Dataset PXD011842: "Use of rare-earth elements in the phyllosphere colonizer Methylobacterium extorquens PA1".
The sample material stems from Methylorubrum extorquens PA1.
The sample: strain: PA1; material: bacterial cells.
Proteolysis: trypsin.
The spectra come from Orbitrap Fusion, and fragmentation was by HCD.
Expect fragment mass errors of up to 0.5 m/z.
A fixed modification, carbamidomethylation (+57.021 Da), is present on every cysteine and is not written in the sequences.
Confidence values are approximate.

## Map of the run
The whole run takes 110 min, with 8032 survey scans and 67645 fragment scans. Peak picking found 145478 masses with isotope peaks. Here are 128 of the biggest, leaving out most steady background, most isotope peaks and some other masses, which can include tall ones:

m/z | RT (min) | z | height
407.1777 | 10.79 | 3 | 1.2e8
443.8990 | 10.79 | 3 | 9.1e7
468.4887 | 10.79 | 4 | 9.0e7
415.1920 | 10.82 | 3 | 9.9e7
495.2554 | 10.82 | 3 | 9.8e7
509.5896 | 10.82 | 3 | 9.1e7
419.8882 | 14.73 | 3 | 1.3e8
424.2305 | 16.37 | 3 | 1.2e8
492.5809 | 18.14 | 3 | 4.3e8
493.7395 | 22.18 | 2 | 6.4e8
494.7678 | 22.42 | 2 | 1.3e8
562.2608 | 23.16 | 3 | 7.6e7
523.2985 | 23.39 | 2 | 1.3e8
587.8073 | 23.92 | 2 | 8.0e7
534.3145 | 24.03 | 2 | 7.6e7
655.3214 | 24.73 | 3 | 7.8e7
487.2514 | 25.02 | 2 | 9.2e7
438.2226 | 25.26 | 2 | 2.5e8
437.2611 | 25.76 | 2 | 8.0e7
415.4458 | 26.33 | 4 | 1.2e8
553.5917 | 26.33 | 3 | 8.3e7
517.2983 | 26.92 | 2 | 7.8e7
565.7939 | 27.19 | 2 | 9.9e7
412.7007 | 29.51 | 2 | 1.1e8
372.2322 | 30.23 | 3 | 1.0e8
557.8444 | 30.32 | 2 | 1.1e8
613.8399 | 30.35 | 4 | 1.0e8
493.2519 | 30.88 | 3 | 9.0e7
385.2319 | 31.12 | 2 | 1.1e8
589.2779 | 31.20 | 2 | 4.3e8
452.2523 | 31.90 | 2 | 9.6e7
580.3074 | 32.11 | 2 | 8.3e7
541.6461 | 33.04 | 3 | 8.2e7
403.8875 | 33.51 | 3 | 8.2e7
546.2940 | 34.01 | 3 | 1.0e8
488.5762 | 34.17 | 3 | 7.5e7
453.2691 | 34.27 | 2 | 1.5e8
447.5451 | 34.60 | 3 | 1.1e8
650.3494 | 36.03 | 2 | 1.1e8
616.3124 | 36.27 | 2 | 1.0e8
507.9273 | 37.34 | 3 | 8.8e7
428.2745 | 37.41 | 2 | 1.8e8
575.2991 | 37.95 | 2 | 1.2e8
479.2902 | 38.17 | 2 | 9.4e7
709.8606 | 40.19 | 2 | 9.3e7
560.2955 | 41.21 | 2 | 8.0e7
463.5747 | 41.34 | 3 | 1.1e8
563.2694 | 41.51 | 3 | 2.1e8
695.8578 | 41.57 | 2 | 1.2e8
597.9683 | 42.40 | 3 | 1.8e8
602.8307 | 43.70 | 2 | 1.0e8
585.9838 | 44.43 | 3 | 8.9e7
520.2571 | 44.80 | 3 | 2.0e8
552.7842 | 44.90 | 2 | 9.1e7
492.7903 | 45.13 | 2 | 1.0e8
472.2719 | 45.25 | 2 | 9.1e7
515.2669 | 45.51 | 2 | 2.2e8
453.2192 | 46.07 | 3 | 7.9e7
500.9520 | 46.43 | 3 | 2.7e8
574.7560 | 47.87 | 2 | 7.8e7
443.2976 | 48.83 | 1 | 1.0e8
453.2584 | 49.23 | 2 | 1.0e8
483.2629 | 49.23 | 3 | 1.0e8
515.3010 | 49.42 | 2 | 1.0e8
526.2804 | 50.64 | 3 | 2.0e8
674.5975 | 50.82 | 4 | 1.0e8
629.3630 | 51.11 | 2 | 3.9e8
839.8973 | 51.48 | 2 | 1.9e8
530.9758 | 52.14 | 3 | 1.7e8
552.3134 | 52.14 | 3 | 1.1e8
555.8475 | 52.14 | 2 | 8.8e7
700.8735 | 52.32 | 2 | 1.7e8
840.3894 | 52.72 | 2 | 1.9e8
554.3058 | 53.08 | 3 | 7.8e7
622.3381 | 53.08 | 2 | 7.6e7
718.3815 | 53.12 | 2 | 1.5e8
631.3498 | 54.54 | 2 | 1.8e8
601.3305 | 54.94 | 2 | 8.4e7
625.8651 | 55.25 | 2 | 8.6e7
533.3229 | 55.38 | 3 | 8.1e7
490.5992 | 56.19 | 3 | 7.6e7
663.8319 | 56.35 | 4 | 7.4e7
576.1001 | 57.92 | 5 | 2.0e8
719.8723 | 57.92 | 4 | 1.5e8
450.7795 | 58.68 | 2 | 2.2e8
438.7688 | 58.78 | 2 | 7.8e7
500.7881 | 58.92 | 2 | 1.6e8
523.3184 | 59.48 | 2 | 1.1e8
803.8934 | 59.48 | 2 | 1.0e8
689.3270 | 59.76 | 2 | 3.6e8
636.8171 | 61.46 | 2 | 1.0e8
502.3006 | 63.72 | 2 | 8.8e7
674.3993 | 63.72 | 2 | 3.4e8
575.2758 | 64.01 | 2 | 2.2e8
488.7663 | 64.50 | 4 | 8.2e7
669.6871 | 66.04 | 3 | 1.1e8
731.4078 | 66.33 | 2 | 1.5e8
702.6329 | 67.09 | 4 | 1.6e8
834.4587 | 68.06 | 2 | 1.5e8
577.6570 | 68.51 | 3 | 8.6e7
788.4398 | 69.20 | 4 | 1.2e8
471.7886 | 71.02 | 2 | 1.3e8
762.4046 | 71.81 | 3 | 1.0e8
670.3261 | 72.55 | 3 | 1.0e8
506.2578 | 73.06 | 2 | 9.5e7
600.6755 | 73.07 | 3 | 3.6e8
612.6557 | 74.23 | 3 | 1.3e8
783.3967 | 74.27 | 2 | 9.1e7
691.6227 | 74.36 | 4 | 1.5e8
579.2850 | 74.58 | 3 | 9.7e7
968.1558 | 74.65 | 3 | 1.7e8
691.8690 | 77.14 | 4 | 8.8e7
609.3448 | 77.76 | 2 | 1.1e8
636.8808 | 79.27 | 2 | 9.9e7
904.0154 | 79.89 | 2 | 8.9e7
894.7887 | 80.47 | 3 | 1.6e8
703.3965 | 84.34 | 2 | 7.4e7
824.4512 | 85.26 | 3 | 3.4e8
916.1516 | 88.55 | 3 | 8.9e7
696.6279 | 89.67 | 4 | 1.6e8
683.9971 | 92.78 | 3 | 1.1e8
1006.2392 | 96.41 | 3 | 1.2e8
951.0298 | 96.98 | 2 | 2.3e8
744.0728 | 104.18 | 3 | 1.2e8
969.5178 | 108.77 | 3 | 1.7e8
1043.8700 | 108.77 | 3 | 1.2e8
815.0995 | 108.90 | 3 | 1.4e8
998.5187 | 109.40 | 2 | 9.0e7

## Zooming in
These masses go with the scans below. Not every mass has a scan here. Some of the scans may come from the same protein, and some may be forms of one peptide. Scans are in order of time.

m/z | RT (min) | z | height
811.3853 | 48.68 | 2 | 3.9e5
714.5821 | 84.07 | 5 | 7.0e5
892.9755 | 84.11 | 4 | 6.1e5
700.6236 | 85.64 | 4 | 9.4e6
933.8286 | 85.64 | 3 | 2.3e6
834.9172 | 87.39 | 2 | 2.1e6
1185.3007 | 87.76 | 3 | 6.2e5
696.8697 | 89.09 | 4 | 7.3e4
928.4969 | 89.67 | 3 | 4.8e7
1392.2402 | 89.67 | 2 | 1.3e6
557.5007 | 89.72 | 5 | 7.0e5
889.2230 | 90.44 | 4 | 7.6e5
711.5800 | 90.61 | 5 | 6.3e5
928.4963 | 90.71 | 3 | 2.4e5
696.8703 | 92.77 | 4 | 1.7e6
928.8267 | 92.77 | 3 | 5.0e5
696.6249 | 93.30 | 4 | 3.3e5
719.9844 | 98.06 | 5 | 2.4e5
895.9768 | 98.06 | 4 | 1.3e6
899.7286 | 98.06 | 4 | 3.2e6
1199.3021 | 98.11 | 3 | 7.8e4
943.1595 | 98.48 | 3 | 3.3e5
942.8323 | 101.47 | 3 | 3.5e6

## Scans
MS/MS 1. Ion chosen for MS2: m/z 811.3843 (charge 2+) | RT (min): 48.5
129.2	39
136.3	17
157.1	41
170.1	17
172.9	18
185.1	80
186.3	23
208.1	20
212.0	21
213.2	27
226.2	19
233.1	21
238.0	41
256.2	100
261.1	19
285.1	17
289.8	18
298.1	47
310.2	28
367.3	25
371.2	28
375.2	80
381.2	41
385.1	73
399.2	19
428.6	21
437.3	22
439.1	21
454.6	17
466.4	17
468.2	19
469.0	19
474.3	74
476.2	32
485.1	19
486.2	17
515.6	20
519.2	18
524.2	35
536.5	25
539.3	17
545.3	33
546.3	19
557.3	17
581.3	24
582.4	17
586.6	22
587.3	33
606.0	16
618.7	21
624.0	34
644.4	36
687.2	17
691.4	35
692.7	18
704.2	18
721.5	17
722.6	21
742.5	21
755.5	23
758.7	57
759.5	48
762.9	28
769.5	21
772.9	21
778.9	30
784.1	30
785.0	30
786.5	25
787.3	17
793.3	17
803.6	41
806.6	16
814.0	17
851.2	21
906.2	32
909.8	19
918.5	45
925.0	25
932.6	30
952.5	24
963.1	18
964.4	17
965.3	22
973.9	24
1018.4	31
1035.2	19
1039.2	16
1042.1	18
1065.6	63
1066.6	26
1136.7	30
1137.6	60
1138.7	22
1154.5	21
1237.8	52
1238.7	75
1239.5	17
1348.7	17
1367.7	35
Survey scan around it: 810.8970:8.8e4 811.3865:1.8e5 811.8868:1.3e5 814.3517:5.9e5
Peak identities:
  261.1 y2
  375.2 y3
  474.3 y4
  587.3 y5
  644.4 y6
  918.5 y8
  1065.6 y9
  1136.7 y10
  1237.8 y11
  185.1 b2
  256.2 b3
  385.1 b4
  486.2 b5
  557.3 b6
  704.2 b7
  129.2 y1-H2O
  1348.7 y12-H2O
  367.3 b4-H2O
  468.2 b5-H2O
  539.3 b6-H2O
  157.1 a2
  1066.6 y9 iso1
Leading candidate: SPAETAFCNGLVNNK
Reliability: 0.99

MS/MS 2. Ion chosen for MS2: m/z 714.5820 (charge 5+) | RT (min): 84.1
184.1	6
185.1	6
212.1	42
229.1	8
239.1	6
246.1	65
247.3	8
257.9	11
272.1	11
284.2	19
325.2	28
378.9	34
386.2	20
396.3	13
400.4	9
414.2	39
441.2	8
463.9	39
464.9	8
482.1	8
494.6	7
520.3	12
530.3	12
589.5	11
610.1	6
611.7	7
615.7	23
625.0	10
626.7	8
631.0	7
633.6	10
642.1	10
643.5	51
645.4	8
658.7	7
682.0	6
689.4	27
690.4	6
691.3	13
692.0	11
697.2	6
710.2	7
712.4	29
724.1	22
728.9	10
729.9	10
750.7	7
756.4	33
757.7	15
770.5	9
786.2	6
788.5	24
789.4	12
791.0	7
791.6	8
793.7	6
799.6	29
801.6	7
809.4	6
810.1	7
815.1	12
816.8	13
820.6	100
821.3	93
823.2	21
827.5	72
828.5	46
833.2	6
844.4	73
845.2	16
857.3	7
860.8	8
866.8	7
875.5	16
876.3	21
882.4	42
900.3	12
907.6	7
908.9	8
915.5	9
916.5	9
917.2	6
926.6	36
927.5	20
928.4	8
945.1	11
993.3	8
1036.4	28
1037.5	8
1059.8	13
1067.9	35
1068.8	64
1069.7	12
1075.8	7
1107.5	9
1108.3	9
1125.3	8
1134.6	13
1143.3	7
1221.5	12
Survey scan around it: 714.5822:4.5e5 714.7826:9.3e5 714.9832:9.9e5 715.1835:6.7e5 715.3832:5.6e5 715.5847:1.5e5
Peak identities:
  246.1 y2
  689.4 y6
  788.5 y7
  916.5 y8
  589.5 y10^2+
  875.5 y15^2+
  1067.9 y18^2+
  820.6 y21^3+
  844.4 y22^3+
  530.3 b5
  643.5 b6
  756.4 b7
  378.9 b7^2+
  827.5 b8
  414.2 b8^2+
  926.6 b9
  463.9 b9^2+
  520.3 b10^2+
  229.1 y2-NH3
  809.4 b8-H2O
  690.4 y6 iso1
  789.4 y7 iso1
  828.5 b8 iso1
  927.5 b9 iso1
Leading candidate: HGFTSLLAVIAPNLPCKPNTLM[+15.9949]FNKVTINDAR
Reliability: 0.99

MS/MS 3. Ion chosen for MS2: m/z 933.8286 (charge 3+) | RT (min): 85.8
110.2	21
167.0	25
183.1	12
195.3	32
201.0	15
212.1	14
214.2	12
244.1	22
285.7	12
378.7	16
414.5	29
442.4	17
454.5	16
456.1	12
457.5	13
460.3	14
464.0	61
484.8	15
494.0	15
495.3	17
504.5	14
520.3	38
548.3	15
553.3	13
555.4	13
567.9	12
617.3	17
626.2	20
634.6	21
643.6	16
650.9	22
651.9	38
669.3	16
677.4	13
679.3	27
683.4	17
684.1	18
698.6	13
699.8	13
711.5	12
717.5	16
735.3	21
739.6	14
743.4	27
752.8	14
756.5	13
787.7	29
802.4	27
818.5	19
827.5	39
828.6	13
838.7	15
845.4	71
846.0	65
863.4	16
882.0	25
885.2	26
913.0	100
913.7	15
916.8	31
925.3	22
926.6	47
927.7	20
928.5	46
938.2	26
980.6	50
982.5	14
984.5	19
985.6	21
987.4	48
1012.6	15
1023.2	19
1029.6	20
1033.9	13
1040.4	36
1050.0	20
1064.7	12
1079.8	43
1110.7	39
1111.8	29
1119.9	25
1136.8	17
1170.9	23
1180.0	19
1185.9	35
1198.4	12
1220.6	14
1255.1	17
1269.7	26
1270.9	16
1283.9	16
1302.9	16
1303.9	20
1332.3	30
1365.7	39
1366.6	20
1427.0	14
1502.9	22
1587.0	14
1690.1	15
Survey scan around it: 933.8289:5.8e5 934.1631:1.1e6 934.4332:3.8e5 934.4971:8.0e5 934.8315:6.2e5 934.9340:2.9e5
Compared with scan 2, this peptide measures about 769.41 Da lighter. The peaks in common include scan 2's b7, b8, b8^2+, b9, b9^2+ and b10^2+.
Peak identities:
  555.4 y4
  442.4 y7^2+
  980.6 y8
  1365.7 y11
  845.4 y14^2+
  987.4 y17^2+
  195.3 b2
  756.5 b7
  827.5 b8
  414.5 b8^2+
  926.6 b9
  464.0 b9^2+
  520.3 b10^2+
  1110.7 b11
  110.2 immonium H
  828.6 b8 iso1
  927.7 b9 iso1
  1111.8 b11 iso1
  1366.6 y11 iso1
Leading candidate: HGFTSLLAVIAPNLPCKPNTLM[+15.9949]FNK
Reliability: 0.99

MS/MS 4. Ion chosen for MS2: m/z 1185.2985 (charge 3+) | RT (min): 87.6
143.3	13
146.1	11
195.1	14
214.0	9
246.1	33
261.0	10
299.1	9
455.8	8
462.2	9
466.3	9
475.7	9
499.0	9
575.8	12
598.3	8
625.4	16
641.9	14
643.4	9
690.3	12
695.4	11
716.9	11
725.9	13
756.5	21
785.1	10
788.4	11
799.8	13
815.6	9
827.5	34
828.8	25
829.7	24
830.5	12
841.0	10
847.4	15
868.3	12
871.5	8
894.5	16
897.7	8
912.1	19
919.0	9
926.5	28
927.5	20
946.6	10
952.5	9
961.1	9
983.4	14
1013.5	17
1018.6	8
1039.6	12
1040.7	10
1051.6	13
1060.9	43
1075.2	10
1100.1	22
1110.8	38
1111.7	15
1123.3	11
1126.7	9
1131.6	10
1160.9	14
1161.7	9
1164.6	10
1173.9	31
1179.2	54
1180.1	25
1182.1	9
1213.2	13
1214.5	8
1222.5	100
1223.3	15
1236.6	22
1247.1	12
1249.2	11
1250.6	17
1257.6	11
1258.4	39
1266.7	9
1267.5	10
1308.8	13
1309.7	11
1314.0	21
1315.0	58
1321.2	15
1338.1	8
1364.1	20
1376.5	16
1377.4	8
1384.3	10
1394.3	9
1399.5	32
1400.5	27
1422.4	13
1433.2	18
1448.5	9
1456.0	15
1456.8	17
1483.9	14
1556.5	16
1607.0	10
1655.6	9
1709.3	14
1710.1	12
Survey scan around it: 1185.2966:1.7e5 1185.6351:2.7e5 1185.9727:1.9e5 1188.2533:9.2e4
Relative to scan 2, this peptide measures about 15.00 Da lighter. Shared peaks include that scan's b6, b7, b8, b9, y2 and y7.
Peak identities:
  246.1 y2
  788.4 y7
  1060.9 y18^2+
  1173.9 y20^2+
  1222.5 y21^2+
  1258.4 y22^2+
  1315.0 y23^2+
  1399.5 y25^2+
  1556.5 y28^2+
  1607.0 y29^2+
  195.1 b2
  643.4 b6
  756.5 b7
  827.5 b8
  926.5 b9
  1039.6 b10
  1110.8 b11
  1123.3 b21^2+
  1433.2 b26^2+
  1483.9 b27^2+
  1179.2 p-H2O^3+
  927.5 b9 iso1
  1111.7 b11 iso1
Leading candidate: HGFTSLLAVIAPNLPCKPNTLMFN[+0.9840]KVTINDAR
Reliability: 0.60
Runners-up: HGFTSLLAVIAPNLPCKPNTLMFNKVTIN[+0.9840]DAR, 0.15; HGFTSLLAVIAPNLPCKPN[+0.9840]TLMFNKVTINDAR, 0.15
The doubt is over which residue is modified.

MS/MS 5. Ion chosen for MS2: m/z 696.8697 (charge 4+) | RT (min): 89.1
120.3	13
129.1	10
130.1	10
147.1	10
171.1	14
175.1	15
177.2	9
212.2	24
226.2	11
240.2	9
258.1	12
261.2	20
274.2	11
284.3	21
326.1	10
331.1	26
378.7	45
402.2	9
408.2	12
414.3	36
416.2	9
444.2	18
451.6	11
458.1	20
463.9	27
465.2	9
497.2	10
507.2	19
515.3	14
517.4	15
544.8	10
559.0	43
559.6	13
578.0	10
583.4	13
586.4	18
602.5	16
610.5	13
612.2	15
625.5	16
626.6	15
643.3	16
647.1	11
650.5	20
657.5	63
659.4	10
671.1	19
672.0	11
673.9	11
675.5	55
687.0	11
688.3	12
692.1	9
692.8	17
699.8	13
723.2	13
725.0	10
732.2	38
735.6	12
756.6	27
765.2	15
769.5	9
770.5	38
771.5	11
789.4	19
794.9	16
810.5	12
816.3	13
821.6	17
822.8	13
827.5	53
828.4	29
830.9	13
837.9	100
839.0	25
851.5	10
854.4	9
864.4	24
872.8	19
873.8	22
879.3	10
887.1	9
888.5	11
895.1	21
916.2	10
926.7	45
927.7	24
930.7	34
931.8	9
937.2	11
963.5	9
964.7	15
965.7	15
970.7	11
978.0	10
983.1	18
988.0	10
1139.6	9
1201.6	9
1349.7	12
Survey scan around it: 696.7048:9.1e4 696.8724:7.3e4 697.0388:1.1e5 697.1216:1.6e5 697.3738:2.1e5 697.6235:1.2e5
Against scan 3, this peptide measures about 15.01 Da lighter. The peaks in common include that scan's b7, b8, b8^2+, b9 and b9^2+. Moved by the same mass, divided by the ion's charge: that scan's y14^2+ to 837.9.
Peak identities:
  147.1 y1
  261.2 y2
  408.2 y3
  964.7 y8
  1349.7 y11
  675.5 y11^2+
  732.2 y12^2+
  789.4 y13^2+
  837.9 y14^2+
  559.0 y14^3+
  873.8 y15^2+
  643.3 b6
  756.6 b7
  378.7 b7^2+
  827.5 b8
  414.3 b8^2+
  926.7 b9
  463.9 b9^2+
  177.2 b2-H2O
  625.5 b6-H2O
  692.8 p-H2O^4+
  120.3 immonium F
  828.4 b8 iso1
  927.7 b9 iso1
Leading candidate: HGFTSLLAVIAPN[+0.9840]LPCKPNTLMFNK
Reliability: 0.90

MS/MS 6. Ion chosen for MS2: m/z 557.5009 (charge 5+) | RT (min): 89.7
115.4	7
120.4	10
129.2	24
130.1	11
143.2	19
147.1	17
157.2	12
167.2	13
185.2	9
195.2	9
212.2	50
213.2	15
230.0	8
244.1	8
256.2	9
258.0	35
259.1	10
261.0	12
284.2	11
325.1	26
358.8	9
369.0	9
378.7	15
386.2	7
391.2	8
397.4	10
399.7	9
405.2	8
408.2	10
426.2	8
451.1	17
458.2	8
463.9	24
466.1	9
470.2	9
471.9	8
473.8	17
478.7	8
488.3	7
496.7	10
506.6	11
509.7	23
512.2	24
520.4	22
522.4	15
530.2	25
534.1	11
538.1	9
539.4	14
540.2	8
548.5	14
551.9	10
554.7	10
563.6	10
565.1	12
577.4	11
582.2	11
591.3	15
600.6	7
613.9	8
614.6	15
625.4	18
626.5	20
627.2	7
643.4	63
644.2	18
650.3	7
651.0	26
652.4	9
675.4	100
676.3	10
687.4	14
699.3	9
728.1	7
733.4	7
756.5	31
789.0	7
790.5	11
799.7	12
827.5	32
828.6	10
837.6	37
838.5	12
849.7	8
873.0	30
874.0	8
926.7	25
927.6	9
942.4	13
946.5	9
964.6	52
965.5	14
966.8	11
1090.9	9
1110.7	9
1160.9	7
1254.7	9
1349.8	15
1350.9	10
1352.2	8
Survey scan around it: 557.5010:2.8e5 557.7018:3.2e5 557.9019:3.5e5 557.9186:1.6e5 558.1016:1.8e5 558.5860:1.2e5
Compared with scan 5, the neutral mass is about 0.98 Da lighter. Recurring here: scan 5's b9^2+, y1, y3, y8, y11, y11^2+, y13^2+ and y14^2+.
Peak identities:
  147.1 y1
  408.2 y3
  539.4 y4
  652.4 y5
  964.6 y8
  627.2 y10^2+
  1349.8 y11
  675.4 y11^2+
  789.0 y13^2+
  837.6 y14^2+
  873.0 y15^2+
  195.2 b2
  530.2 b5
  643.4 b6
  756.5 b7
  827.5 b8
  926.7 b9
  463.9 b9^2+
  1110.7 b11
  946.5 y8-H2O
  625.4 b6-H2O
  167.2 a2
  644.2 b6 iso1
  828.6 b8 iso1
  927.6 b9 iso1
  965.5 y8 iso1
  1350.9 y11 iso1
Leading candidate: HGFTSLLAVIAPNLPCKPNTLMFNK
Reliability: 0.99

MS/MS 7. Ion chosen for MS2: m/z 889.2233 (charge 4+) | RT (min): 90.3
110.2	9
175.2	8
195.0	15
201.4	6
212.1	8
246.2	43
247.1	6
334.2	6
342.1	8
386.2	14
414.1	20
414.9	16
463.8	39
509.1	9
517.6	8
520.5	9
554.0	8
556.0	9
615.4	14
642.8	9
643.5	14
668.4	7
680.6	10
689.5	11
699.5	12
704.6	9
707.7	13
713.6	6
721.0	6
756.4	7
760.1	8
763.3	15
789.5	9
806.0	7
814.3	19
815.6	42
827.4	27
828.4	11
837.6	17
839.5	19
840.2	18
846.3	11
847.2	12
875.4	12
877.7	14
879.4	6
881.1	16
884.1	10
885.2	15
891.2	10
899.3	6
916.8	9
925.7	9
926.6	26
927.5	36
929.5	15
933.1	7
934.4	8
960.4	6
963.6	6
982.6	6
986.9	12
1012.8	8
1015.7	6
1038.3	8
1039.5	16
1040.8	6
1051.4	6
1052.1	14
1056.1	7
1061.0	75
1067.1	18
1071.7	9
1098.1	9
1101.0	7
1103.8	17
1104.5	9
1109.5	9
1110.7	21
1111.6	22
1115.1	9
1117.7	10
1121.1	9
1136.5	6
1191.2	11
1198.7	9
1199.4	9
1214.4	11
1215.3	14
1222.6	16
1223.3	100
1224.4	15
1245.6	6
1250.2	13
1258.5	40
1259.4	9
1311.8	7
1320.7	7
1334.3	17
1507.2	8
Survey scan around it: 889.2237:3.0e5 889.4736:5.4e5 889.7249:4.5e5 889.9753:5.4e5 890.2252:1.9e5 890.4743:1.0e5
Against scan 5, the neutral mass is about 769.41 Da heavier. Recurring here: that scan's b6, b7, b8, b9 and b9^2+. Moved by the same mass, divided by the ion's charge: scan 5's y14^2+ to 1222.6 (y21^2+ here), y14^3+ to 815.6 (y21^3+ here), y15^2+ to 1258.5 (y22^2+ here).
Peak identities:
  175.2 y1
  246.2 y2
  689.5 y6
  1061.0 y18^2+
  1222.6 y21^2+
  815.6 y21^3+
  1258.5 y22^2+
  1038.3 y28^3+
  1071.7 y29^3+
  195.0 b2
  342.1 b3
  643.5 b6
  756.4 b7
  827.4 b8
  926.6 b9
  463.8 b9^2+
  1039.5 b10
  520.5 b10^2+
  1110.7 b11
  556.0 b11^2+
  846.3 b16^2+
  1067.1 b20^2+
  1103.8 b30^3+
  1051.4 y18-H2O^2+
  837.6 b16-H2O^2+
  828.4 b8 iso1
Leading candidate: HGFTSLLAVIAPNLPCKPN[+0.9840]TLMFNKVTINDAR
Reliability: 0.50
Runners-up: HGFTSLLAVIAPNLPCKPNTLMFN[+0.9840]KVTINDAR, 0.20; HGFTSLLAVIAPN[+0.9840]LPCKPNTLMFNKVTINDAR, 0.10
The doubt is over which residue is modified.

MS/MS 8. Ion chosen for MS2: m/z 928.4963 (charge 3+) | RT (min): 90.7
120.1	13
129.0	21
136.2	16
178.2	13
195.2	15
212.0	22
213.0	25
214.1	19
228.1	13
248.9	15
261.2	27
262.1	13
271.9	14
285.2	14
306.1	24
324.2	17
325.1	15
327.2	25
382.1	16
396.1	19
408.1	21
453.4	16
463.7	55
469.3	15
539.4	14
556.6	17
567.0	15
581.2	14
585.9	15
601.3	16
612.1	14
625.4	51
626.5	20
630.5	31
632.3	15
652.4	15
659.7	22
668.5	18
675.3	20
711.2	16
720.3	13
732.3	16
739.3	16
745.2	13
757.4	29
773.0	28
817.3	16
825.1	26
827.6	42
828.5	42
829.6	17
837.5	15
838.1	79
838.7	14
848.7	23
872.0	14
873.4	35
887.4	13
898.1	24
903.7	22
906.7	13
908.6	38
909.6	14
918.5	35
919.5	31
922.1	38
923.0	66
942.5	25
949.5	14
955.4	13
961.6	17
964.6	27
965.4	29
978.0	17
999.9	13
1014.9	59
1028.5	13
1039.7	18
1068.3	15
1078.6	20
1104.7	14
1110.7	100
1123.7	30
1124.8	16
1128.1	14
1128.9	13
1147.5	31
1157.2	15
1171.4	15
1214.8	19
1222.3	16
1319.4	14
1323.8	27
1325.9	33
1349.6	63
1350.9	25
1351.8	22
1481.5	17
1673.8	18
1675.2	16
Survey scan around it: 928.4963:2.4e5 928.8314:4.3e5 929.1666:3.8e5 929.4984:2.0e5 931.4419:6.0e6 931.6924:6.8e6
Same neutral mass as scan 6, in a different charge state. The peaks in common include that scan's b8, b9^2+, b11, y4, y5, y8, y11 and y15^2+.
Peak identities:
  261.2 y2
  539.4 y4
  652.4 y5
  964.6 y8
  1349.6 y11
  732.3 y12^2+
  1673.8 y14
  873.4 y15^2+
  1014.9 y18^2+
  1171.4 y21^2+
  1323.8 y24^2+
  195.2 b2
  827.6 b8
  463.7 b9^2+
  1039.7 b10
  1110.7 b11
  1319.4 b24^2+
  324.2 b3-H2O
  625.4 b6-H2O
  908.6 b9-H2O
  837.5 y14^2+ or b16-H2O^2+
  120.1 immonium F
  626.5 b6-H2O iso1
  909.6 b9-H2O iso1
Leading candidate: HGFTSLLAVIAPNLPCKPNTLMFNK
Reliability: 0.99

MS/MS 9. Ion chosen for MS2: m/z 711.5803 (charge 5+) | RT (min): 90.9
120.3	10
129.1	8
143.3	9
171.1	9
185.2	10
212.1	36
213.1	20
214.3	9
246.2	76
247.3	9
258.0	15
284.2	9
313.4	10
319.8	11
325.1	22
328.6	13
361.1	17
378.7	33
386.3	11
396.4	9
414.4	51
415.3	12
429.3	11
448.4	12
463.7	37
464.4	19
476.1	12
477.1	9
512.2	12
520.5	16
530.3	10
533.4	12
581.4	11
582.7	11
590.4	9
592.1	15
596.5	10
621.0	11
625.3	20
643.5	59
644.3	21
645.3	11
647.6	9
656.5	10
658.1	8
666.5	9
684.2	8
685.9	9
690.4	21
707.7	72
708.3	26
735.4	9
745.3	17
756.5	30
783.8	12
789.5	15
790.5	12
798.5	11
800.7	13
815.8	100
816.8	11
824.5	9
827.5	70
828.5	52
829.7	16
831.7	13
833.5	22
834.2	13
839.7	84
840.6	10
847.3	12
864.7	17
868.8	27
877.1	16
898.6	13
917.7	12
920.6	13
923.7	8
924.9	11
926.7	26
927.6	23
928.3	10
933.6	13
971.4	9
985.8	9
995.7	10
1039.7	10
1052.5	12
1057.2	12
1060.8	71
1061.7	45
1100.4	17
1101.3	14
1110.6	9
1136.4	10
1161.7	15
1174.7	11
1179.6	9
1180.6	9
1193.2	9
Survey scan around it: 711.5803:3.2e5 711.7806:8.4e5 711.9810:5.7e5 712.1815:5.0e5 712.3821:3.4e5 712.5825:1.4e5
Relative to scan 5, this peptide measures about 769.42 Da heavier. Shared peaks include that scan's b6, b7, b7^2+, b8, b8^2+, b9 and b9^2+. Shifted by that mass, divided by the ion's charge: scan 5's y14^3+ to 815.8 (y21^3+ here).
Peak identities:
  246.2 y2
  690.4 y6
  789.5 y7
  917.7 y8
  1060.8 y18^2+
  815.8 y21^3+
  530.3 b5
  643.5 b6
  756.5 b7
  378.7 b7^2+
  827.5 b8
  414.4 b8^2+
  926.7 b9
  463.7 b9^2+
  1039.7 b10
  520.5 b10^2+
  898.6 a9
  120.3 immonium F
  644.3 b6 iso1
Leading candidate: HGFTSLLAVIAPNLPCKPNTLMFNKVTIN[+0.9840]DAR
Reliability: 0.98

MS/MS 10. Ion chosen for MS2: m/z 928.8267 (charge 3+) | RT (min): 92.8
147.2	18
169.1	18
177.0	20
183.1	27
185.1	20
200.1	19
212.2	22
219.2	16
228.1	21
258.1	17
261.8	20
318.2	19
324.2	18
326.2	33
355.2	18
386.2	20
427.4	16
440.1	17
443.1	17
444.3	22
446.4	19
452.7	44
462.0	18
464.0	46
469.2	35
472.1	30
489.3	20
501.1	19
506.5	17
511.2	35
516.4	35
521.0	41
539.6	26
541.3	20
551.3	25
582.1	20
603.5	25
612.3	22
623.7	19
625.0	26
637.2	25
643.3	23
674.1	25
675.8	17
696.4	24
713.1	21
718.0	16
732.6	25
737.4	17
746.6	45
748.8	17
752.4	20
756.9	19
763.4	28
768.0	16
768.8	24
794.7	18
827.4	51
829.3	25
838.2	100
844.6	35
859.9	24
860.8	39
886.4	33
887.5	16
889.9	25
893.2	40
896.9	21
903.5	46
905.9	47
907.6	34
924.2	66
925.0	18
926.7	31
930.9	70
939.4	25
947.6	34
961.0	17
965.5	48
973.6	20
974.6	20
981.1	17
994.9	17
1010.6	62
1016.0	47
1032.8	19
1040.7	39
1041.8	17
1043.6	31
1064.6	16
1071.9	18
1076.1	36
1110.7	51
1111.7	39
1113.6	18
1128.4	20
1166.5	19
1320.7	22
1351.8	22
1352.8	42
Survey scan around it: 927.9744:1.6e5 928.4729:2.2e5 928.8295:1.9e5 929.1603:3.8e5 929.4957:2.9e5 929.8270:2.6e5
Same neutral mass as scan 5, at another charge, but 4 min later. A modification may sit on another residue here, which would move the fragments between the two sites. The peaks in common include scan 5's b6, b8, b9, b9^2+, y1, y12^2+ and y14^2+.
Peak identities:
  147.2 y1
  965.5 y8
  732.6 y12^2+
  838.2 y14^2+
  1071.9 y19^2+
  1128.4 y20^2+
  443.1 b4
  643.3 b6
  827.4 b8
  926.7 b9
  464.0 b9^2+
  1110.7 b11
  718.0 b14^2+
  1016.0 b19^2+
  737.4 y6-NH3
  324.2 b3-H2O
  1111.7 b11 iso1
Leading candidate: HGFTSLLAVIAPNLPCKPNTLMFN[+0.9840]K
Reliability: 0.55

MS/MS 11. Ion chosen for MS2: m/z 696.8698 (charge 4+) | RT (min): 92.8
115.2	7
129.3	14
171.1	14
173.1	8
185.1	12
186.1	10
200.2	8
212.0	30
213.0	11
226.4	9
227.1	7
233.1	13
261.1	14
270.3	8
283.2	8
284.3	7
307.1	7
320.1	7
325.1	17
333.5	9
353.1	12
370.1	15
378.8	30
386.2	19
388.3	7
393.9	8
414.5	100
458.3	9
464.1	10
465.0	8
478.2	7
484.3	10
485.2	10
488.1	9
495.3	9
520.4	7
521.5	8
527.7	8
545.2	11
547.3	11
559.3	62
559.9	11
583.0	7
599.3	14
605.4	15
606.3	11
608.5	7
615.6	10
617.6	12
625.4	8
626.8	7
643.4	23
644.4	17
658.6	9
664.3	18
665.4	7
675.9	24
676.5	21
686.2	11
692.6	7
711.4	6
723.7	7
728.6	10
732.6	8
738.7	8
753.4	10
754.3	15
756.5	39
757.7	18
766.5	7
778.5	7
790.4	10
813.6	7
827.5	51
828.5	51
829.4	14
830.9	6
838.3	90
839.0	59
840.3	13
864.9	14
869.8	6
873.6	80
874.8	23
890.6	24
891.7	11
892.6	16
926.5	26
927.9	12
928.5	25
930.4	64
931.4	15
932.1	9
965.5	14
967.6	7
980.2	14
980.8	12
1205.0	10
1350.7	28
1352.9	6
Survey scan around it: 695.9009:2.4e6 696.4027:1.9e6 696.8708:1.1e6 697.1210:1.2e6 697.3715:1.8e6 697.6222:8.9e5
The same precursor as scan 5, but 4 min later. A modification may sit on another residue here, which would move the fragments between the two sites. Recurring here: that scan's b9, b9^2+, y2, y11^2+, y12^2+, y14^2+, y14^3+ and y15^2+.
Peak identities:
  261.1 y2
  270.3 y4^2+
  753.4 y6
  965.5 y8
  1350.7 y11
  675.9 y11^2+
  732.6 y12^2+
  838.3 y14^2+
  559.3 y14^3+
  873.6 y15^2+
  930.4 y16^2+
  643.4 b6
  756.5 b7
  378.8 b7^2+
  827.5 b8
  414.5 b8^2+
  926.5 b9
  464.1 b9^2+
  520.4 b10^2+
  766.5 b15^2+
  625.4 b6-H2O
  692.6 p-H2O^4+
  757.7 b7 iso1
Leading candidate: HGFTSLLAVIAPNLPCKPN[+0.9840]TLMFNK
Reliability: 0.80

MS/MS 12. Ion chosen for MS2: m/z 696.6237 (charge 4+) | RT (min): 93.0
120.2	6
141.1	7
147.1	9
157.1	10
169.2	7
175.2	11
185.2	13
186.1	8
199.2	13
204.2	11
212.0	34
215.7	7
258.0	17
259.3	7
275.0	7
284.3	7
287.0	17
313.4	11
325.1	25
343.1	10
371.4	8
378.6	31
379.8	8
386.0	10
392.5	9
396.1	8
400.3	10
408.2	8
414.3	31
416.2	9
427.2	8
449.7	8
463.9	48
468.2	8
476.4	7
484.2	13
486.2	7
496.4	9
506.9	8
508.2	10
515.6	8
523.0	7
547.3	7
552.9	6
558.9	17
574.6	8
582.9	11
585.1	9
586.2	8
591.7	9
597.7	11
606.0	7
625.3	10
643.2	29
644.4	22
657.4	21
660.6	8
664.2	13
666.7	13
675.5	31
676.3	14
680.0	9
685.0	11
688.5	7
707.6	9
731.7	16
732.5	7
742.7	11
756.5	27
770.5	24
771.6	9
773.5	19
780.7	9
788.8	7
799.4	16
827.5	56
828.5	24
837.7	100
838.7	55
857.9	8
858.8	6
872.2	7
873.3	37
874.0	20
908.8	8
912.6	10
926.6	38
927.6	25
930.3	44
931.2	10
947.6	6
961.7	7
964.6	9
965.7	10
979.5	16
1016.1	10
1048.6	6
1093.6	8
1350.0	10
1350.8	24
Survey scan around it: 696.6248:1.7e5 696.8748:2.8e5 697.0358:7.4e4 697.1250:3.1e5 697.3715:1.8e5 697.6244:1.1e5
Same neutral mass as scan 8, at another charge, but 2 min later. Shared peaks include that scan's b8, b9^2+, y8, y11 and y15^2+.
Peak identities:
  147.1 y1
  408.2 y3
  964.6 y8
  1350.0 y11
  675.5 y11^2+
  788.8 y13^2+
  837.7 y14^2+
  558.9 y14^3+
  873.3 y15^2+
  979.5 y17^2+
  643.2 b6
  756.5 b7
  378.6 b7^2+
  827.5 b8
  414.3 b8^2+
  926.6 b9
  463.9 b9^2+
  1016.1 b19^2+
  947.6 y8-NH3
  625.3 b6-H2O
  120.2 immonium F
  828.5 b8 iso1
  927.6 b9 iso1
Leading candidate: HGFTSLLAVIAPNLPCKPNTLMFNK
Reliability: 0.99

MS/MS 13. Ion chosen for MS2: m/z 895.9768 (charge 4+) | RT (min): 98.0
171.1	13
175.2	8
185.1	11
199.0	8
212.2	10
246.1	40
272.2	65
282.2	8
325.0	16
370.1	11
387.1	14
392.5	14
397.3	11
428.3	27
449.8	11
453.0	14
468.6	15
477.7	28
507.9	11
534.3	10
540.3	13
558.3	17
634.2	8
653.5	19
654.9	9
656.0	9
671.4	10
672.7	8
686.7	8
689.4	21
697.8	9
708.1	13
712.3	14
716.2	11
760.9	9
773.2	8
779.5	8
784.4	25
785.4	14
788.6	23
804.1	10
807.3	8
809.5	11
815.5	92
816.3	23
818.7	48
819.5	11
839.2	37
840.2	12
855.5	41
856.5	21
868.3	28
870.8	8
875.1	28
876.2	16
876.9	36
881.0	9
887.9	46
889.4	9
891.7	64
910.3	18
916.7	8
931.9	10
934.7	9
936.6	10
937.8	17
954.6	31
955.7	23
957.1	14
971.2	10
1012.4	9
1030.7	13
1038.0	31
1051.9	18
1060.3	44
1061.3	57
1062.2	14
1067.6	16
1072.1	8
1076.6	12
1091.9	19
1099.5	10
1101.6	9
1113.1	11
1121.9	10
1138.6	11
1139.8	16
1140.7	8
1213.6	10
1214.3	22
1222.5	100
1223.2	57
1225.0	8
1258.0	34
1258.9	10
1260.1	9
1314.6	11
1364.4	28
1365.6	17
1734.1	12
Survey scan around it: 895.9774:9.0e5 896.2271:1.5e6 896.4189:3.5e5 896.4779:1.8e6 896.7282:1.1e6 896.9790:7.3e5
Relative to scan 2, the neutral mass is about 12.00 Da heavier. Recurring here: scan 2's y2, y6, y7 and y8.
Peak identities:
  175.2 y1
  246.1 y2
  689.4 y6
  788.6 y7
  916.7 y8
  1030.7 y9
  654.9 y11^2+
  1060.3 y18^2+
  1222.5 y21^2+
  815.5 y21^3+
  1258.0 y22^2+
  839.2 y22^3+
  876.9 y23^3+
  971.2 y26^3+
  1038.0 y28^3+
  370.1 b3
  558.3 b5
  671.4 b6
  784.4 b7
  855.5 b8
  428.3 b8^2+
  954.6 b9
  477.7 b9^2+
  1067.6 b10
  534.3 b10^2+
  1138.6 b11
  540.3 b5-H2O
  936.6 b9-H2O
  931.9 y16^2+ or b25^3+
  891.7 p-H2O^4+
  785.4 b7 iso1
  856.5 b8 iso1
  955.7 b9 iso1
Leading candidate: [+27.9949]-HGFTSLLAVIAPNLPCKPNTLMFNKVTINDAR
Reliability: 0.80

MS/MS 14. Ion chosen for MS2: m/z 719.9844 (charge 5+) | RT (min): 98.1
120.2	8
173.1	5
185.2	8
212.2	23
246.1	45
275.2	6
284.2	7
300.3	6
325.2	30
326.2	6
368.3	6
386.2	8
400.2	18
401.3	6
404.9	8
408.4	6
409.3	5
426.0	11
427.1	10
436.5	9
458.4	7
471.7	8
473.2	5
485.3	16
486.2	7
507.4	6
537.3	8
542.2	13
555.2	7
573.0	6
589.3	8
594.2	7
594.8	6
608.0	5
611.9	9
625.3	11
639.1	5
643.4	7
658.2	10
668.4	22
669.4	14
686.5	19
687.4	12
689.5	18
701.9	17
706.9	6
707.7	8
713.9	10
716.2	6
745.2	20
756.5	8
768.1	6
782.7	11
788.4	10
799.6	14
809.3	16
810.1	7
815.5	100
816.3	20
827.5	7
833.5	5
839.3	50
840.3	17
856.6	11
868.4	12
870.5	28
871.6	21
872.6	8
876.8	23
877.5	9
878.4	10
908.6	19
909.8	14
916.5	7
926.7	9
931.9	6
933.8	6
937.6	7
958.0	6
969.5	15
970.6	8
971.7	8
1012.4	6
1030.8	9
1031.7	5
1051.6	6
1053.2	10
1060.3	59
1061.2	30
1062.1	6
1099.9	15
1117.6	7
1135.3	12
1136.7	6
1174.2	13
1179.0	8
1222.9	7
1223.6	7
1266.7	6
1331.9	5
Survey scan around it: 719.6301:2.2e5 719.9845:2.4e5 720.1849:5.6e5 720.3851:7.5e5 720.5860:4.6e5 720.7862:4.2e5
Relative to scan 2, this peptide measures about 27.01 Da heavier. Shared peaks include that scan's y2, y6, y7 and y8.
Peak identities:
  246.1 y2
  689.5 y6
  788.4 y7
  916.5 y8
  1030.8 y9
  1060.3 y18^2+
  745.2 y19^3+
  815.5 y21^3+
  839.3 y22^3+
  876.8 y23^3+
  686.5 b6
  799.6 b7
  400.2 b7^2+
  870.5 b8
  969.5 b9
  485.3 b9^2+
  542.2 b10^2+
  868.4 b16^2+
  555.2 b5-H2O
  668.4 b6-H2O
  120.2 immonium F
  970.6 b9 iso1
  1031.7 y9 iso1
Leading candidate: [+43.0058]-HGFTSLLAVIAPNLPCKPNTLMFNKVTINDAR
Reliability: 0.85

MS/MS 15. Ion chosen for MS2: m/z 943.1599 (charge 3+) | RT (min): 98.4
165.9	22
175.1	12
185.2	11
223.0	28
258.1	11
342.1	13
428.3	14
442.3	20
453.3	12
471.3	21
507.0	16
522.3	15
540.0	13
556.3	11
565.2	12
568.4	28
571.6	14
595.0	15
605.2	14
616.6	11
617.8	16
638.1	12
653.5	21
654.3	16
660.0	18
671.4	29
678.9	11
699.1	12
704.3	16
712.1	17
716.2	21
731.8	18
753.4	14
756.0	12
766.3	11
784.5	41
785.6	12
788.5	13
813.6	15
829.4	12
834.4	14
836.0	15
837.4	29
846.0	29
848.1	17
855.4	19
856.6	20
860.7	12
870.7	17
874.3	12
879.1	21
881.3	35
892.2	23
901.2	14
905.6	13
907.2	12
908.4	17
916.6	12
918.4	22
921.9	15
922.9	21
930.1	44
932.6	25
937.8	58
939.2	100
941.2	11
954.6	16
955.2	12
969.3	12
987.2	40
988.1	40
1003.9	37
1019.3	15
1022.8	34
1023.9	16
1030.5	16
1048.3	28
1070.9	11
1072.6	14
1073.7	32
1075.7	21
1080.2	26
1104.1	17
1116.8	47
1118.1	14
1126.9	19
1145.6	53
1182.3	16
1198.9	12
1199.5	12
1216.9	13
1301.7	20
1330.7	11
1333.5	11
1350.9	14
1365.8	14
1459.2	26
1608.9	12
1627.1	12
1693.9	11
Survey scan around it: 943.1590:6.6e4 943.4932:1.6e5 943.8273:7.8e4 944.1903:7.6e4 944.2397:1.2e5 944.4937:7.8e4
Against scan 3, this peptide measures about 27.99 Da heavier. Recurring here: scan 3's y7^2+, y11 and y17^2+. Moved by the same mass, divided by the ion's charge: scan 3's b2 to 223.0, b7 to 784.5, b8 to 855.4, b8^2+ to 428.3, b9 to 954.6.
Peak identities:
  442.3 y7^2+
  1365.8 y11
  881.3 y15^2+
  987.2 y17^2+
  1022.8 y18^2+
  165.9 b1
  223.0 b2
  471.3 b4
  671.4 b6
  784.5 b7
  855.4 b8
  428.3 b8^2+
  954.6 b9
  860.7 b16^2+
  1030.5 b19^2+
  453.3 b4-H2O
  766.3 b7-H2O
  837.4 b8-H2O
  342.1 a3
  785.6 b7 iso1
Leading candidate: [+27.9949]-HGFTSLLAVIAPNLPCKPNTLM[+15.9949]FNK
Reliability: 0.85

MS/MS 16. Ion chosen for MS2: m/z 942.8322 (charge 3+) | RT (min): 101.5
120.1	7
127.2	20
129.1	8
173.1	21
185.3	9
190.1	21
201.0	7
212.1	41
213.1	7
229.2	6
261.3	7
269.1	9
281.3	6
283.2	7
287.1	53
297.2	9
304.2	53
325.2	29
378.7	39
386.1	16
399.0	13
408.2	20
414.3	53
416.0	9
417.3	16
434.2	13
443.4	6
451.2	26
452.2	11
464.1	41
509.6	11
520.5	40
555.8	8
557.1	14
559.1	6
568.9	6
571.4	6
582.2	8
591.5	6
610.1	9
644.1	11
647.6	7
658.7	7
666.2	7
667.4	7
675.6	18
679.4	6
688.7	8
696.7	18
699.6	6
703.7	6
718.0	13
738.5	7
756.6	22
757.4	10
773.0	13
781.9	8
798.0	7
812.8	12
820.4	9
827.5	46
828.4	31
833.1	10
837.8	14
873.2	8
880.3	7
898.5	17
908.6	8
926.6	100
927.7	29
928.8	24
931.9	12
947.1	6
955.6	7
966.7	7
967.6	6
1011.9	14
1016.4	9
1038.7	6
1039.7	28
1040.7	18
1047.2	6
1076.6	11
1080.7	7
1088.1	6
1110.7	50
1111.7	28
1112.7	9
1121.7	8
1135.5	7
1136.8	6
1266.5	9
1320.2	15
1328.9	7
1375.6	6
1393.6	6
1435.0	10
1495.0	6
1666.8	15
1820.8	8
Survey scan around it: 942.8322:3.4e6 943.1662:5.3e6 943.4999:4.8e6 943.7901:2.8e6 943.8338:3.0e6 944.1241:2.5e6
Peak identities: none made
Leading candidate: unknown

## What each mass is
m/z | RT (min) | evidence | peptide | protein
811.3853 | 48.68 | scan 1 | SPAETAFCNGLVNNK | 5,6,7,8-tetrahydromethanopterin hydro-lyase (B7KXE2)
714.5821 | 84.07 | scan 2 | HGFTSLLAVIAPNLPCKPNTLM[+15.9949]FNKVTINDAR | 5,6,7,8-tetrahydromethanopterin hydro-lyase (B7KXE2)
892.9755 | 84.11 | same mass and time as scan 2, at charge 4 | HGFTSLLAVIAPNLPCKPNTLM[+15.9949]FNKVTINDAR | 5,6,7,8-tetrahydromethanopterin hydro-lyase (B7KXE2)
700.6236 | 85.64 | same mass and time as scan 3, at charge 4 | HGFTSLLAVIAPNLPCKPNTLM[+15.9949]FNK | 5,6,7,8-tetrahydromethanopterin hydro-lyase (B7KXE2)
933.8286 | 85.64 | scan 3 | HGFTSLLAVIAPNLPCKPNTLM[+15.9949]FNK | 5,6,7,8-tetrahydromethanopterin hydro-lyase (B7KXE2)
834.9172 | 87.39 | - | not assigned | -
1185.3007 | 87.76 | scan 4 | HGFTSLLAVIAPNLPCKPNTLMFN[+0.9840]KVTINDAR (site uncertain) | 5,6,7,8-tetrahydromethanopterin hydro-lyase (B7KXE2)
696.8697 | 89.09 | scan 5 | HGFTSLLAVIAPN[+0.9840]LPCKPNTLMFNK | 5,6,7,8-tetrahydromethanopterin hydro-lyase (B7KXE2)
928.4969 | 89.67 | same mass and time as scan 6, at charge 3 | HGFTSLLAVIAPNLPCKPNTLMFNK | 5,6,7,8-tetrahydromethanopterin hydro-lyase (B7KXE2)
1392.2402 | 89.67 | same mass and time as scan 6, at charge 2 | HGFTSLLAVIAPNLPCKPNTLMFNK | 5,6,7,8-tetrahydromethanopterin hydro-lyase (B7KXE2)
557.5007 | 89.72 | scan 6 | HGFTSLLAVIAPNLPCKPNTLMFNK | 5,6,7,8-tetrahydromethanopterin hydro-lyase (B7KXE2)
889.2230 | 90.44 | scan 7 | HGFTSLLAVIAPNLPCKPN[+0.9840]TLMFNKVTINDAR (site uncertain) | 5,6,7,8-tetrahydromethanopterin hydro-lyase (B7KXE2)
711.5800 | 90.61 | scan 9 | HGFTSLLAVIAPNLPCKPNTLMFNKVTIN[+0.9840]DAR | 5,6,7,8-tetrahydromethanopterin hydro-lyase (B7KXE2)
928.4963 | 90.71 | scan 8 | HGFTSLLAVIAPNLPCKPNTLMFNK | 5,6,7,8-tetrahydromethanopterin hydro-lyase (B7KXE2)
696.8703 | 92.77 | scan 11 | HGFTSLLAVIAPNLPCKPN[+0.9840]TLMFNK (uncertain) | 5,6,7,8-tetrahydromethanopterin hydro-lyase (B7KXE2), if the peptide is right
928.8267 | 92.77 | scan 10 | HGFTSLLAVIAPNLPCKPNTLMFN[+0.9840]K (uncertain) | 5,6,7,8-tetrahydromethanopterin hydro-lyase (B7KXE2), if the peptide is right
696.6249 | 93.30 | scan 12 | HGFTSLLAVIAPNLPCKPNTLMFNK | 5,6,7,8-tetrahydromethanopterin hydro-lyase (B7KXE2)
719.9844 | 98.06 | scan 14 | [+43.0058]-HGFTSLLAVIAPNLPCKPNTLMFNKVTINDAR | 5,6,7,8-tetrahydromethanopterin hydro-lyase (B7KXE2)
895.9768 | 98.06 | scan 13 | [+27.9949]-HGFTSLLAVIAPNLPCKPNTLMFNKVTINDAR (uncertain) | 5,6,7,8-tetrahydromethanopterin hydro-lyase (B7KXE2), if the peptide is right
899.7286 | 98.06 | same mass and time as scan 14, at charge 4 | [+43.0058]-HGFTSLLAVIAPNLPCKPNTLMFNKVTINDAR | 5,6,7,8-tetrahydromethanopterin hydro-lyase (B7KXE2)
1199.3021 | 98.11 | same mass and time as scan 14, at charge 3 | [+43.0058]-HGFTSLLAVIAPNLPCKPNTLMFNKVTINDAR | 5,6,7,8-tetrahydromethanopterin hydro-lyase (B7KXE2)
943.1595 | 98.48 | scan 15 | [+27.9949]-HGFTSLLAVIAPNLPCKPNTLM[+15.9949]FNK | 5,6,7,8-tetrahydromethanopterin hydro-lyase (B7KXE2)
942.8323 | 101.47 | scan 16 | not assigned | -

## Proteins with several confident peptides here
- Scans 1, 2, 3, 4, 5, 6, 7, 8, 9, 12, 14 and 15: 3 peptides of 5,6,7,8-tetrahydromethanopterin hydro-lyase (Mchl_2169, B7KXE2, Methylorubrum extorquens). These scans cover residues 32-78 of its 170 residues. Scans 10, 11 and 13 may belong here too.